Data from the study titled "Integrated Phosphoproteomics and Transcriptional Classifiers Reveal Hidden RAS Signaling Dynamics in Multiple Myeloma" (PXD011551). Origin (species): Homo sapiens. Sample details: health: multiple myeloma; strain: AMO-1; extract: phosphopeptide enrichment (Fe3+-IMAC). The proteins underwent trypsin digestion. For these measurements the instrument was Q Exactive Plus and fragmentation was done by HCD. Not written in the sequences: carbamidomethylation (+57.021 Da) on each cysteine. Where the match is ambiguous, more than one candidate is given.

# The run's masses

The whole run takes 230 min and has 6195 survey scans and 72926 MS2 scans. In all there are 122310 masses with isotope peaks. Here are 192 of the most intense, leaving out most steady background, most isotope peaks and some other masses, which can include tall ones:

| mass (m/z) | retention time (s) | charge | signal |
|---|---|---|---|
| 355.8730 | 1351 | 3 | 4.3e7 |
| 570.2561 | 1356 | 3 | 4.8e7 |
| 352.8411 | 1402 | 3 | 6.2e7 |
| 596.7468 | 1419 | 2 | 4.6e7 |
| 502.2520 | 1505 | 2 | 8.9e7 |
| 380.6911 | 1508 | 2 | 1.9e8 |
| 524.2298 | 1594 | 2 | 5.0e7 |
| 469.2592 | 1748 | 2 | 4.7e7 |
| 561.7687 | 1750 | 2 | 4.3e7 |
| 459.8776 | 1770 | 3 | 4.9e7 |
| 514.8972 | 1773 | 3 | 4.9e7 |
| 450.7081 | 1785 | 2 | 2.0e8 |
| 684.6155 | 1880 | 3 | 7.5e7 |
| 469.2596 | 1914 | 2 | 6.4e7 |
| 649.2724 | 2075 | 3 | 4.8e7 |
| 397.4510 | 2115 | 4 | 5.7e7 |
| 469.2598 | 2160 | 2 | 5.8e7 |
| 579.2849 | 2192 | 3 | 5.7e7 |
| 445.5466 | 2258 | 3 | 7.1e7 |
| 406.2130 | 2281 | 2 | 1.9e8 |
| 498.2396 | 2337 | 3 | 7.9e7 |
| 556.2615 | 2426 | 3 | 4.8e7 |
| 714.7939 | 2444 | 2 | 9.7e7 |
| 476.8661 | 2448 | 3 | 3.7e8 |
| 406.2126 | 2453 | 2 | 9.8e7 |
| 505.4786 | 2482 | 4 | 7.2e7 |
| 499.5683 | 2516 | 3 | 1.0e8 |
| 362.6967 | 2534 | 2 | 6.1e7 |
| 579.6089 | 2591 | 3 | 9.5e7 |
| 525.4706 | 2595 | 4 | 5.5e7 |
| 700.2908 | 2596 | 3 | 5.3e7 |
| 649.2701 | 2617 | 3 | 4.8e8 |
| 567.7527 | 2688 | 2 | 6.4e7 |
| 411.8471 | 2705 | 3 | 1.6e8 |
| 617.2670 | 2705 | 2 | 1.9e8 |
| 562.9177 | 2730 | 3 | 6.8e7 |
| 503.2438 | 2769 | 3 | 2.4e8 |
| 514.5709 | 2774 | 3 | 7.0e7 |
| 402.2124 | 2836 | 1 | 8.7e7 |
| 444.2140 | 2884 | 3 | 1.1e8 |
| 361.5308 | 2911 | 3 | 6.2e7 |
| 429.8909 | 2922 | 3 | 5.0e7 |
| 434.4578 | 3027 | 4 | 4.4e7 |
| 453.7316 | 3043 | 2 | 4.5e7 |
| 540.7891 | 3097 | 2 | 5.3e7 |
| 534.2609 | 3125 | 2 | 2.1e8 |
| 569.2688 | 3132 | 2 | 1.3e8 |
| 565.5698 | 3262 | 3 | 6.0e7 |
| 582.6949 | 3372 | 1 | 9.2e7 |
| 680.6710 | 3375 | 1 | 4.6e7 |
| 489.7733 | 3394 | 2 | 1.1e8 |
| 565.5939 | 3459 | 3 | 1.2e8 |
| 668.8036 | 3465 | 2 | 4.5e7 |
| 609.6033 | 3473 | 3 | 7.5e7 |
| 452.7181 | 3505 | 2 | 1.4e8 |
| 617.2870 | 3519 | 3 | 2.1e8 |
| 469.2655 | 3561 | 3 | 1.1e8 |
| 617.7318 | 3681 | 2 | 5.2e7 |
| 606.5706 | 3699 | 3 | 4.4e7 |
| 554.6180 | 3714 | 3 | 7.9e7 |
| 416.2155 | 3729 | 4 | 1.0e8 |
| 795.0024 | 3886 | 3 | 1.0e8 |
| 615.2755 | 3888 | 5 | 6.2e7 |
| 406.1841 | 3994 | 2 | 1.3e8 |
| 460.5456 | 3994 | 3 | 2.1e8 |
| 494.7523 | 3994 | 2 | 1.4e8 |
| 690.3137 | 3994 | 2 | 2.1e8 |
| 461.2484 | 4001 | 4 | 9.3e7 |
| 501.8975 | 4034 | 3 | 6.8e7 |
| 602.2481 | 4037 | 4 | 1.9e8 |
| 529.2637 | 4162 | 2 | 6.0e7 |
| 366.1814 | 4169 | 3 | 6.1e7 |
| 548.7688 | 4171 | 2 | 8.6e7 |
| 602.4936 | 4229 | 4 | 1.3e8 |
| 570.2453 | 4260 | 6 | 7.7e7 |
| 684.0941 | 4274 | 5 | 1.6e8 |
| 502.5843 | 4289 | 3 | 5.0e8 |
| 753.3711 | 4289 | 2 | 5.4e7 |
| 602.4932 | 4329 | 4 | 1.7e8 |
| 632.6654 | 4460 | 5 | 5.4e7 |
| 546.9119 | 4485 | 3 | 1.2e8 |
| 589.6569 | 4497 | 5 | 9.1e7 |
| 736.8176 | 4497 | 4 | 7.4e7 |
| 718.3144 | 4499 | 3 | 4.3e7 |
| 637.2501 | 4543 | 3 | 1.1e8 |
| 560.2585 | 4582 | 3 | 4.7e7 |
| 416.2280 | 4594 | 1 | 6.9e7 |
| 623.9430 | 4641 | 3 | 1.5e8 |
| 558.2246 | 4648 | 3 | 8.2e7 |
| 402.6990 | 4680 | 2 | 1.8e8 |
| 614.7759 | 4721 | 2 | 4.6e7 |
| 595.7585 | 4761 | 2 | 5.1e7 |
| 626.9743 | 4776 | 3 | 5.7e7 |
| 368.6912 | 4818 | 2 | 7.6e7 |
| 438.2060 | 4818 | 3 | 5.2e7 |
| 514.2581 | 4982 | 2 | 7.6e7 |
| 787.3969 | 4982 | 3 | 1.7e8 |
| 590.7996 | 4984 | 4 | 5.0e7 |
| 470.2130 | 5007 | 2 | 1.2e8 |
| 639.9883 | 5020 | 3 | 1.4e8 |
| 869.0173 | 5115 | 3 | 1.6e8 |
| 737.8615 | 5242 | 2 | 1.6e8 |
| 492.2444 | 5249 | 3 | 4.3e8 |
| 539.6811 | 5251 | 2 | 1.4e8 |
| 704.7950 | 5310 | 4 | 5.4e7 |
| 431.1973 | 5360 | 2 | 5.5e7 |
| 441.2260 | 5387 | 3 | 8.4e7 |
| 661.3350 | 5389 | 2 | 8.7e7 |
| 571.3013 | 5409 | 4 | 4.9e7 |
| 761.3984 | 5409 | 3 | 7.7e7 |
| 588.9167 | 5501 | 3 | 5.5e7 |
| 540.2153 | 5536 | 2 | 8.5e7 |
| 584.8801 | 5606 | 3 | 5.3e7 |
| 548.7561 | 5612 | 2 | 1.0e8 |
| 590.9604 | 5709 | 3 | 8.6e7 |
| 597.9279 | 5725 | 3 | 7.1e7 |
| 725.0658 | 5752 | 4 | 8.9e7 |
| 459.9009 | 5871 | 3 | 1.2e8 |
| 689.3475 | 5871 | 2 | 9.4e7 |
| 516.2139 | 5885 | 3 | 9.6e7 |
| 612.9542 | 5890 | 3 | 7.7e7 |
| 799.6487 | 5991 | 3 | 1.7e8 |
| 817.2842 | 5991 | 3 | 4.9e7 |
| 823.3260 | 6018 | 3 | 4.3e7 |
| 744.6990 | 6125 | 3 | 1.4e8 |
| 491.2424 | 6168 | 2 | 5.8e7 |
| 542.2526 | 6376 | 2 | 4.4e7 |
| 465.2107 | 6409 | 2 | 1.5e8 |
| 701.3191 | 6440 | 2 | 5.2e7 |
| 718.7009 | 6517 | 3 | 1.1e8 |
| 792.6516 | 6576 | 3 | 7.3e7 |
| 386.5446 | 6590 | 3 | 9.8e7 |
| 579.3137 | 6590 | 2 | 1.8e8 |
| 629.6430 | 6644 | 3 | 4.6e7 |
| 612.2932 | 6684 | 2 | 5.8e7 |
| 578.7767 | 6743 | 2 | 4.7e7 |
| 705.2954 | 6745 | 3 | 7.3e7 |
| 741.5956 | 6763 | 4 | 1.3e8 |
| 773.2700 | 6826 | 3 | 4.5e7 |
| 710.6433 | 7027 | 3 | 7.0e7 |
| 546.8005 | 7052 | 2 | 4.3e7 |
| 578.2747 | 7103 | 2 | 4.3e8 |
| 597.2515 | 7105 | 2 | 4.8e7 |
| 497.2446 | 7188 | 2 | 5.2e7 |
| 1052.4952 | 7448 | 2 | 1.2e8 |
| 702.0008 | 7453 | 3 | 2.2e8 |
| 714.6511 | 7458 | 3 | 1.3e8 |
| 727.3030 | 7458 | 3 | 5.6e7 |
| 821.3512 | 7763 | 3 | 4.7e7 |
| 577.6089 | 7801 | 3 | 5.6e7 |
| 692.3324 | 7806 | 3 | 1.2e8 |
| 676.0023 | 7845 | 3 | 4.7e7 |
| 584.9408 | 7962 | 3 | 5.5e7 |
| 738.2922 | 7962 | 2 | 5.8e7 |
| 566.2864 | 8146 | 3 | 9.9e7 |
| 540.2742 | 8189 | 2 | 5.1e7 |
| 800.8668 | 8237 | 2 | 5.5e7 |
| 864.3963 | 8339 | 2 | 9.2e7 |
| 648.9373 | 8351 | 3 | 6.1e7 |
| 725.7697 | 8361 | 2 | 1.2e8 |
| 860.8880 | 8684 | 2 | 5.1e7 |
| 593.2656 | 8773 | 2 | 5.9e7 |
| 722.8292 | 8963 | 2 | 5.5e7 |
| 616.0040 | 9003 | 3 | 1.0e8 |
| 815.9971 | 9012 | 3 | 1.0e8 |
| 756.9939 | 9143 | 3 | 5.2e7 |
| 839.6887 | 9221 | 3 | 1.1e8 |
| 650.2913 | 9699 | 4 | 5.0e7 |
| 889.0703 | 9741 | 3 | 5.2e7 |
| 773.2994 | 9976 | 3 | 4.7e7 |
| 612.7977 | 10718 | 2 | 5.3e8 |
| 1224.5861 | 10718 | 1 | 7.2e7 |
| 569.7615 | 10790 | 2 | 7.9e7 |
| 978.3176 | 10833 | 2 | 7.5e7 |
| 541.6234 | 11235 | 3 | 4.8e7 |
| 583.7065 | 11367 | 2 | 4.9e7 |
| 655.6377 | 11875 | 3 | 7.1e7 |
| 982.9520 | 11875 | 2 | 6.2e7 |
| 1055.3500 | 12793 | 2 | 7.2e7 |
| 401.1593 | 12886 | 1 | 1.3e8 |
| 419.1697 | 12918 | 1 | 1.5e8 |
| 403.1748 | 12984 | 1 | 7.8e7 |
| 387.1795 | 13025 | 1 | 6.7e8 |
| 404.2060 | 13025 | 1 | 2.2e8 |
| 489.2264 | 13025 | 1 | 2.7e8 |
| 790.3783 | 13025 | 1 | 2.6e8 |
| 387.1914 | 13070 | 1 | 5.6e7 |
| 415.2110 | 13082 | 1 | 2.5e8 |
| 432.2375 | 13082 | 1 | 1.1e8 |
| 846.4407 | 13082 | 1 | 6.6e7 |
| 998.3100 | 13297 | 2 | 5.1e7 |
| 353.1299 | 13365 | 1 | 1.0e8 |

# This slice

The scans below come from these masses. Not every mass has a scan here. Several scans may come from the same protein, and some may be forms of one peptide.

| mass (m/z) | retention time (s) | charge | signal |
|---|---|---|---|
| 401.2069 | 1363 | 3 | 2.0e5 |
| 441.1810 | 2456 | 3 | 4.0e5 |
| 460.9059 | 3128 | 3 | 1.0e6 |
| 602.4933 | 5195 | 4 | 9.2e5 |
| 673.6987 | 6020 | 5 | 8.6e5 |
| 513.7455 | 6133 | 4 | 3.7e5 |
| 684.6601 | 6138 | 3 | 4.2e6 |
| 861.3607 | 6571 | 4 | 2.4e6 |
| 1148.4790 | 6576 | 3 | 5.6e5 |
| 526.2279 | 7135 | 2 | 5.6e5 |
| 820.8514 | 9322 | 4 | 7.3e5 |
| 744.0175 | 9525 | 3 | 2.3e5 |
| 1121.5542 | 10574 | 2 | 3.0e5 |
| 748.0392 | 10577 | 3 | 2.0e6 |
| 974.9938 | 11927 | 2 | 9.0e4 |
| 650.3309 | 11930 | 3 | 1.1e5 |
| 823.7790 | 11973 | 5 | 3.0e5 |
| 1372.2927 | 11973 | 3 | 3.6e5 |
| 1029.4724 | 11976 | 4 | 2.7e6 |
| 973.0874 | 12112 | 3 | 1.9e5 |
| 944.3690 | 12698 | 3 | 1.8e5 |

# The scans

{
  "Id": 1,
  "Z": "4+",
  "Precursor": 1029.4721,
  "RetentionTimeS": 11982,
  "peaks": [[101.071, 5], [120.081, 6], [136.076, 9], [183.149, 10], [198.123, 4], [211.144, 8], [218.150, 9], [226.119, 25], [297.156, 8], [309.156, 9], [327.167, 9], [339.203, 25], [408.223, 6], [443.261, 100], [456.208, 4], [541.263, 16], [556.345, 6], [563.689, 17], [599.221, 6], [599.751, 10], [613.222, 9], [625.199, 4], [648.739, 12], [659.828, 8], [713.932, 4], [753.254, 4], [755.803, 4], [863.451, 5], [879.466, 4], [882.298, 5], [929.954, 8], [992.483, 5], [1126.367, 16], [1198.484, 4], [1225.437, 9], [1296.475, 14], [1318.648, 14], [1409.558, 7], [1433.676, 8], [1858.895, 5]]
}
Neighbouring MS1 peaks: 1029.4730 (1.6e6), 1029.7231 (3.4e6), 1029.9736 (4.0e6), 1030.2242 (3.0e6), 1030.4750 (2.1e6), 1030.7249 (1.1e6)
Likeliest peptide: ARDS(ph)DGAEEDVALTSYGTPIQPQTVDPTQECFIPQAK
Certainty: probable
Competing matches: n/a
Source protein: G-protein coupled receptor family C group 5 member D (GPRC5D, Q9NZD1)
Labelled peaks: {"y4": 443.261, "int(PIQ)": 339.203, "int(QP)": 226.119, "b10²⁺": 563.689, "b10": 1126.367, "int(PQTVD)": 541.263, "b12": 1296.475, "y11": 1318.648, "b12²⁺": 648.739, "b12-H3PO4²⁺": 599.751, "int(PI-CO)": 183.149, "b11²⁺": 613.222, "b11": 1225.437, "int(PQT)": 327.167, "int(PQT-H2O)": 309.156, "immonium Y": 136.076, "y2": 218.150, "int(PQA)": 297.156, "y12": 1433.676, "y11²⁺": 659.828, "int(PI)": 211.144, "y16²⁺": 929.954, "b13": 1409.558, "y5": 556.345, "immonium F": 120.081, "y8": 992.483, "immonium Q": 101.071, "y7": 863.451, "y16": 1858.895, "b8": 882.298, "b7": 753.254, "b5": 625.199, "b14²⁺": 755.803, "int(PTQE)": 456.208, "int(QP-CO)": 198.123}

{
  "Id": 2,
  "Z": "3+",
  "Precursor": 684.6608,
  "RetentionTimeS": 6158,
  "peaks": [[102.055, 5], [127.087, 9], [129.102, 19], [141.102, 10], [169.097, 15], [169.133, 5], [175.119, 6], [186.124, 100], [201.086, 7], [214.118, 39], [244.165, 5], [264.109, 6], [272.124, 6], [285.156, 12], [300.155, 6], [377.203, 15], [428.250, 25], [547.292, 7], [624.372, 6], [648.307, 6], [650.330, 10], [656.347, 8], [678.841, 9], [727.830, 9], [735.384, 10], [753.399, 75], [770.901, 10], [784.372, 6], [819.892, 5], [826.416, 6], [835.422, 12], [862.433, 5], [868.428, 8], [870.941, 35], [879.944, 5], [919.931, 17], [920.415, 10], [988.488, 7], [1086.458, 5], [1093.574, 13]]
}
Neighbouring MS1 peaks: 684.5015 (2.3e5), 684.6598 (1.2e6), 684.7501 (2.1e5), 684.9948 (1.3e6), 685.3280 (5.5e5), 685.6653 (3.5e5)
Likeliest peptide: NVAEALGHS(ph)PKDPGGGGGPVR
Certainty: secure
Competing matches: n/a
Source protein: Interferon regulatory factor 2-binding protein 1 (IRF2BP1, Q8IU81)
Labelled peaks: {"y3²⁺": 186.124, "y9": 753.399, "b2": 214.118, "y19-H3PO4²⁺": 870.941, "y19²⁺": 919.931, "y9²⁺": 377.203, "y12": 1093.574, "b3": 285.156, "y18-H3PO4²⁺": 835.422, "y17-H3PO4²⁺": 770.901, "y14-H3PO4²⁺": 650.330, "y16-H3PO4²⁺": 735.384, "y15²⁺": 727.830, "y15-H3PO4²⁺": 678.841, "y10": 868.428, "y8": 656.347, "int(AE)": 201.086, "y12²⁺": 547.292, "y16²⁺": 784.372, "int(AEA)": 272.124, "y1": 175.119, "int(VAE)": 300.155, "y17²⁺": 819.892, "immonium E": 102.055}

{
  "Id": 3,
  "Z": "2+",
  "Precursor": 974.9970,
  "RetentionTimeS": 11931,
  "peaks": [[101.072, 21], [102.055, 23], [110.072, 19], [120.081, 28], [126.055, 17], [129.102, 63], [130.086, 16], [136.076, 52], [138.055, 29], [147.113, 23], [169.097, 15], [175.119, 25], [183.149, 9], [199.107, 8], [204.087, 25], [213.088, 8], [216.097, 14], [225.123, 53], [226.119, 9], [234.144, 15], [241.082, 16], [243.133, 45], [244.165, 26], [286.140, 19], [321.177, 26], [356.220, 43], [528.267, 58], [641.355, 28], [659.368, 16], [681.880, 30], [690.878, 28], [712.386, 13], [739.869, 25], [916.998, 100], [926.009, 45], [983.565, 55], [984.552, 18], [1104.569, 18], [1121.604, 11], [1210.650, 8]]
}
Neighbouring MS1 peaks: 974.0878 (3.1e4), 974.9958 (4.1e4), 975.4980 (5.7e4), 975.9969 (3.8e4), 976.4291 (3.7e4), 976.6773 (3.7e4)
Likeliest peptide: (ac)-SLLDGLASS(ph)PRAPLQSSK
Certainty: probable
Competing matches: n/a
Source protein: Transforming growth factor beta regulator 1 (TBRG1, Q3YBR2)
Labelled peaks: {"y1-H2O": 129.102, "b5": 528.267, "y9": 983.565, "b2-H2O": 225.123, "precursor-H3PO4²⁺": 926.009, "b2": 243.133, "b3": 356.220, "b6": 641.355, "y14-H3PO4²⁺": 690.878, "y3": 321.177, "y14²⁺": 739.869, "a1": 102.055, "y1": 147.113, "immonium Q": 101.072, "int(LDG)": 286.140, "y6": 659.368, "y1-NH3": 130.086, "y2": 234.144, "int(AP)": 169.097, "int(QS)": 216.097, "b7": 712.386, "b11-H3PO4": 1121.604, "y12-H3PO4": 1210.650}

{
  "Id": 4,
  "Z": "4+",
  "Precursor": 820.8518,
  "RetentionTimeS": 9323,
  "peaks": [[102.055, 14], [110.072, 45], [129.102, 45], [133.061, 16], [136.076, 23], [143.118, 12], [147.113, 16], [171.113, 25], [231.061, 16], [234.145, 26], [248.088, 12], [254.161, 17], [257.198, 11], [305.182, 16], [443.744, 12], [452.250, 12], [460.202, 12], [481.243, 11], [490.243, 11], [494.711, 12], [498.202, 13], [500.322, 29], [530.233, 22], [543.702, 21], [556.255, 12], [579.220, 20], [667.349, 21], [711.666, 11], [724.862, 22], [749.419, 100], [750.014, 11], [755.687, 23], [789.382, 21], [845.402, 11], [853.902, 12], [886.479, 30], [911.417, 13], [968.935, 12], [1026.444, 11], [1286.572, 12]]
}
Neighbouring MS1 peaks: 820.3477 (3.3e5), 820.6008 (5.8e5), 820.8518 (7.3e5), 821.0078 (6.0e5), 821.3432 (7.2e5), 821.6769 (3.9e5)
Likeliest peptide: KKSGVS(ph)SDNEDDDDEEDGNYLHPSLFASK selected as M+2
Certainty: uncertain
Competing matches: KKSGVSS(ph)DNEDDDDEEDGNYLHPSLFASK selected as M+2 - uncertain; KKS(ph)GVSSDNEDDDDEEDGNYLHPSLFASK selected as M+2 - outside chance
Source protein: Splicing factor, suppressor of white-apricot homolog (SFSWAP, Q12872)
Labelled peaks, taking the likeliest candidate: {"y7": 749.419, "b2²⁺": 129.102, "immonium H": 110.072, "y8": 886.479, "b5": 500.322, "y2": 234.145, "immonium Y": 136.076, "y13²⁺": 724.862, "y14²⁺": 789.382, "y12²⁺": 667.349, "y3": 305.182, "y1": 147.113, "int(DD)": 231.061, "immonium E": 102.055, "y16²⁺": 911.417, "y15²⁺": 853.902, "y8²⁺": 443.744, "y17²⁺": 968.935, "y4": 452.250, "y18²⁺": 1026.444, "b2": 257.198}

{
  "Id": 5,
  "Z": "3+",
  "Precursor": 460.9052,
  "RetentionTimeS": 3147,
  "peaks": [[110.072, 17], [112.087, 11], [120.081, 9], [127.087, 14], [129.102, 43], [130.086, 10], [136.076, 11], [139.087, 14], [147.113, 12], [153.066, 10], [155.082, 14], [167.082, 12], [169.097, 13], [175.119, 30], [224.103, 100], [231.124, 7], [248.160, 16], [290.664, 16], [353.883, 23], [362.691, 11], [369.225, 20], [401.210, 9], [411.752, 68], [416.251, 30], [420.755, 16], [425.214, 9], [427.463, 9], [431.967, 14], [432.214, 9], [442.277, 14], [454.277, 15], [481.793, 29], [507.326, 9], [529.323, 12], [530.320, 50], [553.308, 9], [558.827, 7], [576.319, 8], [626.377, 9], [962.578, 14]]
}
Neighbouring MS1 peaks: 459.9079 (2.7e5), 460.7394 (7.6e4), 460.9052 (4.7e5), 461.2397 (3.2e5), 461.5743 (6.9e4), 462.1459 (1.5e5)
Likeliest peptide: S(ph)PGPPALKHPATK
Certainty: secure
Competing matches: n/a
Source protein: Interferon regulatory factor 2-binding protein 1 (IRF2BP1, Q8IU81)
Labelled peaks: {"b3-H3PO4": 224.103, "y10²⁺": 530.320, "y1-H2O": 129.102, "y4": 416.251, "y9²⁺": 481.793, "y10³⁺": 353.883, "immonium H": 110.072, "y2": 248.160, "y9": 962.578, "int(PG)": 155.082, "int(PG-CO)": 127.087, "int(PA)": 169.097, "b2-H3PO4": 167.082, "y1": 147.113, "y1-NH3": 130.086, "int(PPALK)": 507.326, "y5": 553.308, "y11²⁺": 558.827}

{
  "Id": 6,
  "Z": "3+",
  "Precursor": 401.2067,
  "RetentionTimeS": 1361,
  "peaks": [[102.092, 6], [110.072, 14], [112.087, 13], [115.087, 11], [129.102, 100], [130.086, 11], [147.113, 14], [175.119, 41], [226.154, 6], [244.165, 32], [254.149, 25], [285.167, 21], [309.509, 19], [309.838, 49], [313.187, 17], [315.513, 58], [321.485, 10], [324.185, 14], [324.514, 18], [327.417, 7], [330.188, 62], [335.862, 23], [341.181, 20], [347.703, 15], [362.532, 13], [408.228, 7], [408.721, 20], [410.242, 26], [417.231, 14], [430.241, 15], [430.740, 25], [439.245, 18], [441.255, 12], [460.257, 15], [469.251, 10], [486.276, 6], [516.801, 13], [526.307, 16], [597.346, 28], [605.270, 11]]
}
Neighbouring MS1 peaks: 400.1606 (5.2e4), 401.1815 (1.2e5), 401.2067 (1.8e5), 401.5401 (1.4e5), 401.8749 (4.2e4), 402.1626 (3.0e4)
Likeliest peptide: AGRPSKPPS(ph)PK
Certainty: secure
Competing matches: n/a
Source protein: TBC1 domain family member 14 (TBC1D14, Q9P2M4)
Labelled peaks: {"y1-H2O": 129.102, "y2": 244.165, "b6": 597.346, "y4-H3PO4": 410.242, "y5-H3PO4²⁺": 254.149, "b9-H3PO4²⁺": 430.740, "b3": 285.167, "y3-H3PO4": 313.187, "b7²⁺": 347.703, "y1": 147.113, "y10-H3PO4²⁺": 516.801, "immonium R-NH3": 112.087, "a5": 441.255, "y5": 605.270, "y1-NH3": 130.086, "b5": 469.251, "y2-H2O": 226.154}

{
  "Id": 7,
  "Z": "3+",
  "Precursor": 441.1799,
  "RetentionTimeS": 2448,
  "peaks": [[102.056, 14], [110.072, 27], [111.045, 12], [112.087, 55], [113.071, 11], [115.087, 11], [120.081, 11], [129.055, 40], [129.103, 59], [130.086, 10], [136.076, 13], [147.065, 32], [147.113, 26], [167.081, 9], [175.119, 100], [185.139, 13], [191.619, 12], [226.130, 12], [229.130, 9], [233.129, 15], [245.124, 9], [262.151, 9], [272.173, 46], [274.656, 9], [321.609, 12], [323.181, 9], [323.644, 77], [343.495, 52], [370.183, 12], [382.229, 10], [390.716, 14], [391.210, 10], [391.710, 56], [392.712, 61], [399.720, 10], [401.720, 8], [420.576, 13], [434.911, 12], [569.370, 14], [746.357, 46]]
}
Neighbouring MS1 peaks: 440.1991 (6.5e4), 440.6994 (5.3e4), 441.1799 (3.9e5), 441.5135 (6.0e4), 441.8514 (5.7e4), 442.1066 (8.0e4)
Likeliest peptide: none found

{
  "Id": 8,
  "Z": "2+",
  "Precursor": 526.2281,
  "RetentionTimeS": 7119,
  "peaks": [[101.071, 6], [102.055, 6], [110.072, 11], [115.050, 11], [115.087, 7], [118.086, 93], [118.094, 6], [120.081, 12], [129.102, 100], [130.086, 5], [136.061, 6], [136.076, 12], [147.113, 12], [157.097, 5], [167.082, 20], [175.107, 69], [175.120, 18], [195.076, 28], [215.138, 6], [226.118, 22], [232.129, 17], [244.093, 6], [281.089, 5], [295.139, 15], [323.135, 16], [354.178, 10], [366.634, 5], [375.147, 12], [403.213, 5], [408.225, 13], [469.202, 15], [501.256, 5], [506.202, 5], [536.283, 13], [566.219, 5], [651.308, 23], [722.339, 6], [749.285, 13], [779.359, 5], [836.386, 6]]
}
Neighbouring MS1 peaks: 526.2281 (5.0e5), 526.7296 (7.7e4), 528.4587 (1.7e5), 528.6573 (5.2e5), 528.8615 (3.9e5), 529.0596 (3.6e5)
Likeliest peptide: LS(ph)PQQDAGGV
Certainty: secure
Competing matches: n/a
Source protein: G-protein coupled receptor family C group 5 member D (GPRC5D, Q9NZD1)
Labelled peaks: {"y1": 118.086, "y2": 175.107, "b6-H3PO4": 651.308, "int(PQ)": 226.118, "y3": 232.129, "int(PQQD)": 469.202, "b4-H3PO4": 408.225, "b6": 749.285, "b5-H3PO4": 536.283, "int(GG)": 115.050, "int(PQQ)": 354.178, "b7-H3PO4": 722.339, "immonium Q": 101.071, "int(QD)": 244.093, "b9-H3PO4": 836.386, "y2-H2O": 157.097, "b4": 506.202, "b2": 281.089}

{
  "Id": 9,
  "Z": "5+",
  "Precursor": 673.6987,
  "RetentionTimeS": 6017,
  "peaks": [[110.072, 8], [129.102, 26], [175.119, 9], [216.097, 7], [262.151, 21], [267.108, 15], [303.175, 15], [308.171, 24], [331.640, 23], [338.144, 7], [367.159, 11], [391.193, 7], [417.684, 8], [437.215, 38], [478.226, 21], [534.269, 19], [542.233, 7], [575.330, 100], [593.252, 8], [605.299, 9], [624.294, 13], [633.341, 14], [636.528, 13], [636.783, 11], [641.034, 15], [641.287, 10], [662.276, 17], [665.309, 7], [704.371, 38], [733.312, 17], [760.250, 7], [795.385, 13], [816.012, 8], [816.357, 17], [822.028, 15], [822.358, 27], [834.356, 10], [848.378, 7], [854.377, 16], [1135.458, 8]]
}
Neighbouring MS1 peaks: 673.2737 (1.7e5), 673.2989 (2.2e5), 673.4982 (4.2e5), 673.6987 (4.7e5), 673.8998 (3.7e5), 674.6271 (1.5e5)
Likeliest peptide: VAHEPVAPPEDKESESEAKVDGETAS(ph)DSESR selected as M+2
Certainty: probable
Competing matches: n/a
Source protein: Phosphatidate cytidylyltransferase 2 (CDS2, O95674)
Labelled peaks: {"b4": 437.215, "b7": 704.371, "b3": 308.171, "y6-H3PO4²⁺": 331.640, "y4": 478.226, "y2": 262.151, "b5": 534.269, "y7-H3PO4": 733.312, "y6-H3PO4": 662.276, "int(HE)": 267.108, "b6": 633.341, "y7-H3PO4²⁺": 367.159, "y8-H3PO4": 834.356, "y1": 175.119, "immonium H": 110.072, "y5": 593.252, "y11-H3PO4": 1135.458, "y8-H3PO4²⁺": 417.684, "int(AHE)": 338.144, "y3": 391.193, "y6": 760.250}

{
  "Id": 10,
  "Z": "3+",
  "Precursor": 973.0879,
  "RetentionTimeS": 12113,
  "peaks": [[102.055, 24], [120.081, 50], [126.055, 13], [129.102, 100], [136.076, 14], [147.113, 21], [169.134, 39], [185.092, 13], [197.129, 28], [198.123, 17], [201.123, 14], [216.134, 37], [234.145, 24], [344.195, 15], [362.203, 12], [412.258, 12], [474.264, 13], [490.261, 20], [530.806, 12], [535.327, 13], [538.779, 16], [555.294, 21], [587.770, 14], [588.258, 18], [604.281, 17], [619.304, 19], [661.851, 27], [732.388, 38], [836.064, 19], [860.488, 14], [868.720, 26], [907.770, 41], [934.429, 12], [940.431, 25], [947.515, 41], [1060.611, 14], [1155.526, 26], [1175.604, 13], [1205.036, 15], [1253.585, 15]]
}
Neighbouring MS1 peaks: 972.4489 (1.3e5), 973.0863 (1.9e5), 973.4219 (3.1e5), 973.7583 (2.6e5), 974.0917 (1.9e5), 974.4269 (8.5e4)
Likeliest peptide: KSPVFS(ph)DEDS(ph)DLDFDISKLEQQSK
Certainty: uncertain
Competing matches: KS(ph)PVFS(ph)DEDSDLDFDISKLEQQSK - outside chance; KS(ph)PVFSDEDS(ph)DLDFDISKLEQQSK - outside chance
Source protein: U3 small nucleolar ribonucleoprotein protein MPP10 (MPHOSPH10, O00566)
Labelled peaks, taking the likeliest candidate: {"y1-H2O": 129.102, "immonium F": 120.081, "y8": 947.515, "int(PV-CO)": 169.134, "y6": 732.388, "b2": 216.134, "int(PV)": 197.129, "y11²⁺": 661.851, "precursor-H3PO4³⁺": 940.431, "y2": 234.145, "immonium E": 102.055, "y1": 147.113, "y4": 490.261, "y5": 619.304, "b2-H2O": 198.123, "y3-H2O": 344.195, "y7": 860.488, "int(IS)": 201.123, "y8²⁺": 474.264, "int(SP)": 185.092, "b4": 412.258, "y9²⁺": 530.806, "y3": 362.203}

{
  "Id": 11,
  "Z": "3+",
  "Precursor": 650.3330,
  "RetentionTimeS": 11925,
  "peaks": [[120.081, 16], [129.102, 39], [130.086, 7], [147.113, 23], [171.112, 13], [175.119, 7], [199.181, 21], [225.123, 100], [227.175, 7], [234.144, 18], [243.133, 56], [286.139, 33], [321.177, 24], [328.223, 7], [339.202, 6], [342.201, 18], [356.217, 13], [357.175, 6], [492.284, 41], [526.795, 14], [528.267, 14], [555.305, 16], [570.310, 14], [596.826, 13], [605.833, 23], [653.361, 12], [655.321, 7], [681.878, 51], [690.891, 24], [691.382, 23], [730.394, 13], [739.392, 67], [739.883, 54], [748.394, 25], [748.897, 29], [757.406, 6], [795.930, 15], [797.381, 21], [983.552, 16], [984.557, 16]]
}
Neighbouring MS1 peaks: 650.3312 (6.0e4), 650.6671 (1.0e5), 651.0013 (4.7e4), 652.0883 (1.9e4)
The same neutral mass as scan 3, at another charge and at about the same time. The peaks in common include that scan's b2, b3, b5, y1, y2, y3, y9 and y14²⁺.
Likeliest peptide: (ac)-SLLDGLASS(ph)PRAPLQSSK
Certainty: secure
Competing matches: n/a
Source protein: Transforming growth factor beta regulator 1 (TBRG1, Q3YBR2)
Labelled peaks: {"y4²⁺": 225.123, "b2": 243.133, "y14²⁺": 739.883, "y9²⁺": 492.284, "y1-H2O": 129.102, "int(LDG)": 286.139, "y15-H3PO4²⁺+i": 748.897, "y15-H3PO4²⁺": 748.394, "y14-H3PO4²⁺": 690.891, "y3": 321.177, "y1": 147.113, "y12-H3PO4²⁺": 605.833, "y15²⁺": 797.381, "int(LL-CO)": 199.181, "int(LLD)": 342.201, "y2": 234.144, "y9+i": 984.557, "y9": 983.552, "y11-H3PO4²⁺": 570.310, "y10-H3PO4²⁺": 526.795, "b5": 528.267, "b3": 356.217, "b12-H3PO4²⁺": 596.826, "int(GL)": 171.112, "y1-NH3": 130.086, "a3": 328.223, "int(LL)": 227.175, "int(DGLA)": 357.175, "int(PLQ)": 339.202}

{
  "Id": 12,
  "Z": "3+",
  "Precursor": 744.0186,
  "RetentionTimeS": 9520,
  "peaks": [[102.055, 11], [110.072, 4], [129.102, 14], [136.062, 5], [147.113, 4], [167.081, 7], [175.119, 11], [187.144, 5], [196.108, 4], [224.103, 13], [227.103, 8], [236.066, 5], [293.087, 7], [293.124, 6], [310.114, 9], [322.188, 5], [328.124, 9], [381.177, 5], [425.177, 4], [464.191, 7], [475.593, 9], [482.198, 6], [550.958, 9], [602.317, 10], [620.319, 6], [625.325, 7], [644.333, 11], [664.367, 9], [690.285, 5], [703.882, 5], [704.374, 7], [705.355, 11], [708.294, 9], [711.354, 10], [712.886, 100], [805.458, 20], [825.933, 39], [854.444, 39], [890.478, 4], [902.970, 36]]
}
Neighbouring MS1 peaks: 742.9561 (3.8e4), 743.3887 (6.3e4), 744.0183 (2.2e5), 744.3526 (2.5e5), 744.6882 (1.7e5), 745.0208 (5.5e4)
Likeliest peptide: GGSGS(ph)PGPEPPGRPDGPSLLYR
Certainty: favoured
Competing matches: GGS(ph)GSPGPEPPGRPDGPSLLYR - outside chance
Source protein: Hypermethylated in cancer 1 protein (HIC1, Q14526)
Labelled peaks, taking the likeliest candidate: {"y13²⁺": 712.886, "y16²⁺": 854.444, "y15²⁺": 825.933, "y17²⁺": 902.970, "y7": 805.458, "immonium E": 102.055, "y1": 175.119, "precursor-H3PO4³⁺": 711.354, "b5-H3PO4": 328.124, "b9-H3PO4": 708.294, "int(PE)": 227.103, "y13-NH3²⁺": 704.374, "int(PPGRPD)": 620.319, "b7-H3PO4": 482.198, "int(PGPE)": 381.177, "y13-H2O²⁺": 703.882, "b6-H3PO4": 425.177}

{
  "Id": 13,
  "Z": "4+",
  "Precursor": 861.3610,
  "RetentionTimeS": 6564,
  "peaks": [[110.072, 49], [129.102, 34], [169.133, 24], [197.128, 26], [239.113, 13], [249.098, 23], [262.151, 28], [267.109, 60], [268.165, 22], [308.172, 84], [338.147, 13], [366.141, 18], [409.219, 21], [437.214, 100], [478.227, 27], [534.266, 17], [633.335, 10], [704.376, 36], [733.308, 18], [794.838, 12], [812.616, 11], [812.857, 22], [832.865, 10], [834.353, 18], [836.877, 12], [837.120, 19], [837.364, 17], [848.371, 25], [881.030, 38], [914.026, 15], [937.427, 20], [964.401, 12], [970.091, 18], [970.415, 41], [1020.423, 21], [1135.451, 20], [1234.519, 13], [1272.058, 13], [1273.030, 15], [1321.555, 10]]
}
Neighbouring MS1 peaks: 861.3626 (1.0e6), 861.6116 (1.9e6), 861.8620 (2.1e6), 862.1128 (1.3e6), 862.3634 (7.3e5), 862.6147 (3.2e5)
Likeliest peptide: VAHEPVAPPEDKES(ph)ESEAKVDGETAS(ph)DSESR
Certainty: uncertain
Competing matches: VAHEPVAPPEDKESES(ph)EAKVDGETAS(ph)DSESR - outside chance
Source protein: Phosphatidate cytidylyltransferase 2 (CDS2, O95674)
Labelled peaks, taking the likeliest candidate: {"b4": 437.214, "b3": 308.172, "int(HE)": 267.109, "immonium H": 110.072, "b7": 704.376, "y2": 262.151, "y4": 478.227, "int(PV)": 197.128, "b15²⁺": 848.371, "int(PV-CO)": 169.133, "int(HE-H2O)": 249.098, "int(PVA)": 268.165, "a4": 409.219, "y10-H3PO4": 1020.423, "y11-H3PO4": 1135.451, "y8-H3PO4": 834.353, "y7-H3PO4": 733.308, "b5": 534.266, "int(HE-CO)": 239.113, "int(AHE)": 338.147, "y12-H3PO4": 1234.519, "b6": 633.335}

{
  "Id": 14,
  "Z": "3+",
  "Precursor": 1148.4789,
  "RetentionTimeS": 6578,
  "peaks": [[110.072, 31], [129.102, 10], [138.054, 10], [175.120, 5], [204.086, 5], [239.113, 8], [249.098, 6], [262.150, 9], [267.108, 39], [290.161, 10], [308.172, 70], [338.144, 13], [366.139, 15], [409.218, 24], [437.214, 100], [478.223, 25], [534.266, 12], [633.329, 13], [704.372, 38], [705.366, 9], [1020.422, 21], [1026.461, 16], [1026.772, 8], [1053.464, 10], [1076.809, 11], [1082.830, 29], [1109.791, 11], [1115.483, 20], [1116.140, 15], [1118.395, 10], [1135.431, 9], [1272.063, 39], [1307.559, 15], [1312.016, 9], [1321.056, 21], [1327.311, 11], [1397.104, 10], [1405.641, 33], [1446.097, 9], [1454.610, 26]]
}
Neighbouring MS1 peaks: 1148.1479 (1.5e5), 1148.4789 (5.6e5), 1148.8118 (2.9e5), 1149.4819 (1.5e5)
Likeliest peptide: VAHEPVAPPEDKES(ph)ESEAKVDGETAS(ph)DSESR selected as M+1
Certainty: outside chance
Competing matches: VAHEPVAPPEDKESES(ph)EAKVDGETAS(ph)DSESR selected as M+1 - outside chance; VAHEPVAPPEDKES(ph)ESEAKVDGET(ph)ASDSESR selected as M+1 - outside chance; VAHEPVAPPEDKESES(ph)EAKVDGET(ph)ASDSESR selected as M+1 - outside chance
Source protein: Phosphatidate cytidylyltransferase 2 (CDS2, O95674)
Labelled peaks, taking the likeliest candidate: {"b4": 437.214, "b3": 308.172, "int(HE)": 267.108, "b7": 704.372, "immonium H": 110.072, "y27-H3PO4²⁺": 1454.610, "y4": 478.223, "a4": 409.218, "y10-H3PO4": 1020.422, "y24-H3PO4²⁺": 1321.056, "precursor-H3PO4³⁺": 1115.483, "int(AHE)": 338.144, "b6": 633.329, "b5": 534.266, "b3-H2O": 290.161, "y10": 1118.395, "y2": 262.150, "y11-H3PO4": 1135.431, "y26-H2O²⁺": 1446.097, "int(HE-CO)": 239.113, "int(HE-H2O)": 249.098, "y1": 175.120}

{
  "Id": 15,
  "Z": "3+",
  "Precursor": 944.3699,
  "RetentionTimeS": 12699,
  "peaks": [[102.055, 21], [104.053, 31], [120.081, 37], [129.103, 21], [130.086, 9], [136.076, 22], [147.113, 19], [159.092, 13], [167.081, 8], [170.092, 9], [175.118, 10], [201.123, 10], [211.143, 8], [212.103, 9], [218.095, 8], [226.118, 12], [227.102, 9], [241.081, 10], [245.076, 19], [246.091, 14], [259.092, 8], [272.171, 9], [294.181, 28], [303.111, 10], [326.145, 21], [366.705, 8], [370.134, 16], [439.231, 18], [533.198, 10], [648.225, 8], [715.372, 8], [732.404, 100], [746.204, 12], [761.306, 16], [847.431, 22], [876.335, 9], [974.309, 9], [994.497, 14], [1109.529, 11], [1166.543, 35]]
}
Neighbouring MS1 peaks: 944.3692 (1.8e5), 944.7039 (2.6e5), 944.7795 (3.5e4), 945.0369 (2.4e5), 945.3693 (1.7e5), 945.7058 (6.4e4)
Likeliest peptide: YDS(ph)GQDLDEEGMNMGDFDPNNIFK
Certainty: probable
Competing matches: n/a
Source protein: DnaJ homolog subfamily C member 7 (DNAJC7, Q99615)
Labelled peaks: {"y6": 732.404, "immonium F": 120.081, "y10": 1166.543, "immonium M": 104.053, "y2": 294.181, "y7": 847.431, "immonium Y": 136.076, "y1-H2O": 129.103, "int(PNN)": 326.145, "immonium E": 102.055, "int(DE)": 245.076, "y1": 147.113, "int(PNNI)": 439.231, "b7-H3PO4": 761.306, "int(MN)": 246.091, "y8": 994.497, "b6": 746.204, "y9": 1109.529, "b5-H3PO4": 533.198, "int(EE-H2O)": 241.081, "int(GMN)": 303.111, "y1-NH3": 130.086, "int(PN)": 212.103, "b8": 974.309, "b8-H3PO4": 876.335, "b6-H3PO4": 648.225, "y6-NH3": 715.372, "int(EE)": 259.092, "y6²⁺": 366.705, "int(MN-CO)": 218.095}

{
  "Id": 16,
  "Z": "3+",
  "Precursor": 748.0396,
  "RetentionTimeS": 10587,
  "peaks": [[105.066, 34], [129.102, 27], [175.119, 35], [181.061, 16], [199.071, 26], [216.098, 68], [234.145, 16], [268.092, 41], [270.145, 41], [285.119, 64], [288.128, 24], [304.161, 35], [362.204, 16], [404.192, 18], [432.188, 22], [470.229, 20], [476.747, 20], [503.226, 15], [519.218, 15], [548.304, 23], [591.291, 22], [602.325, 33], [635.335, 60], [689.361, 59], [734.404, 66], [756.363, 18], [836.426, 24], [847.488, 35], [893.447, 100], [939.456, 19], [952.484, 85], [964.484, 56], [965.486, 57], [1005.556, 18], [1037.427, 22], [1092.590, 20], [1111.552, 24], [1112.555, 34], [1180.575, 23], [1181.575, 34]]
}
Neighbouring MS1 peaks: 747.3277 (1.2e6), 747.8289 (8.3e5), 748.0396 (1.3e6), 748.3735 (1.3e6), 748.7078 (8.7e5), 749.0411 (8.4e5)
Likeliest peptide: GVS(ph)QEKEAQISSAIVSSVQSK
Certainty: probable
Competing matches: n/a
Source protein: Splicing factor, suppressor of white-apricot homolog (SFSWAP, Q12872)
Labelled peaks: {"y7": 734.404, "y6": 635.335, "y8": 847.488, "a2": 129.102, "y5": 548.304, "b9": 1037.427, "y11": 1092.590, "b9-H3PO4²⁺": 470.229, "b9-H3PO4": 939.456, "y10": 1005.556, "y3": 362.204, "y2": 234.145, "b9²⁺": 519.218}

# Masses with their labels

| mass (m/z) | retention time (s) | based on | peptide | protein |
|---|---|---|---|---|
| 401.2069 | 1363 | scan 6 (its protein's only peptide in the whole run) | AGRPSKPPS(ph)PK | TBC1D14 (rests on one peptide) |
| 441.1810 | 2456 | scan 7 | unknown | - |
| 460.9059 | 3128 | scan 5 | S(ph)PGPPALKHPATK | IRF2BP1 |
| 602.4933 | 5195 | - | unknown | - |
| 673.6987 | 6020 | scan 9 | VAHEPVAPPEDKESESEAKVDGETAS(ph)DSESR selected as M+2 | CDS2 |
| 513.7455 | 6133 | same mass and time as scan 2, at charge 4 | NVAEALGHS(ph)PKDPGGGGGPVR | IRF2BP1 |
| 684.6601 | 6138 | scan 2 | NVAEALGHS(ph)PKDPGGGGGPVR | IRF2BP1 |
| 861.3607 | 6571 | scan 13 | VAHEPVAPPEDKES(ph)ESEAKVDGETAS(ph)DSESR (site uncertain) | CDS2 |
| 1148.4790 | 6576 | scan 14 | VAHEPVAPPEDKES(ph)ESEAKVDGETAS(ph)DSESR selected as M+1 (site uncertain) | CDS2 |
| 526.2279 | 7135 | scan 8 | LS(ph)PQQDAGGV | GPRC5D |
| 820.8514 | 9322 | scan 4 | KKSGVS(ph)SDNEDDDDEEDGNYLHPSLFASK selected as M+2 (site uncertain) | SFSWAP |
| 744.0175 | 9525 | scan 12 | GGSGS(ph)PGPEPPGRPDGPSLLYR (site uncertain) | HIC1 |
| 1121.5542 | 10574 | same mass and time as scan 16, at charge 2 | GVS(ph)QEKEAQISSAIVSSVQSK | SFSWAP |
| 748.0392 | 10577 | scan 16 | GVS(ph)QEKEAQISSAIVSSVQSK | SFSWAP |
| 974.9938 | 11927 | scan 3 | (ac)-SLLDGLASS(ph)PRAPLQSSK | TBRG1 |
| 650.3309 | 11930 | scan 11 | (ac)-SLLDGLASS(ph)PRAPLQSSK | TBRG1 |
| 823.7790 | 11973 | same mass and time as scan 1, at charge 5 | ARDS(ph)DGAEEDVALTSYGTPIQPQTVDPTQECFIPQAK | GPRC5D |
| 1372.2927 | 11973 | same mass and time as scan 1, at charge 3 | ARDS(ph)DGAEEDVALTSYGTPIQPQTVDPTQECFIPQAK | GPRC5D |
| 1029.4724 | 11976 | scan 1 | ARDS(ph)DGAEEDVALTSYGTPIQPQTVDPTQECFIPQAK | GPRC5D |
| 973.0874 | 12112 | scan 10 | KSPVFS(ph)DEDS(ph)DLDFDISKLEQQSK (site uncertain) | MPHOSPH10 |
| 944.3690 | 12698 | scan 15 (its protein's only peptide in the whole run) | YDS(ph)GQDLDEEGMNMGDFDPNNIFK | DNAJC7 (rests on one peptide) |

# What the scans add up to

- Scans 1 and 8: 2 peptides of G-protein coupled receptor family C group 5 member D (GPRC5D, Q9NZD1). These scans cover residues 299-345 of its 345 residues.
- Scans 2 and 5: 2 peptides of Interferon regulatory factor 2-binding protein 1 (IRF2BP1, Q8IU81). These scans cover residues 66-78 and 428-448 of its 584 residues.
- Scans 4 and 16: 2 peptides of Splicing factor, suppressor of white-apricot homolog (SFSWAP, Q12872). These scans cover residues 277-305 and 907-927 of its 951 residues.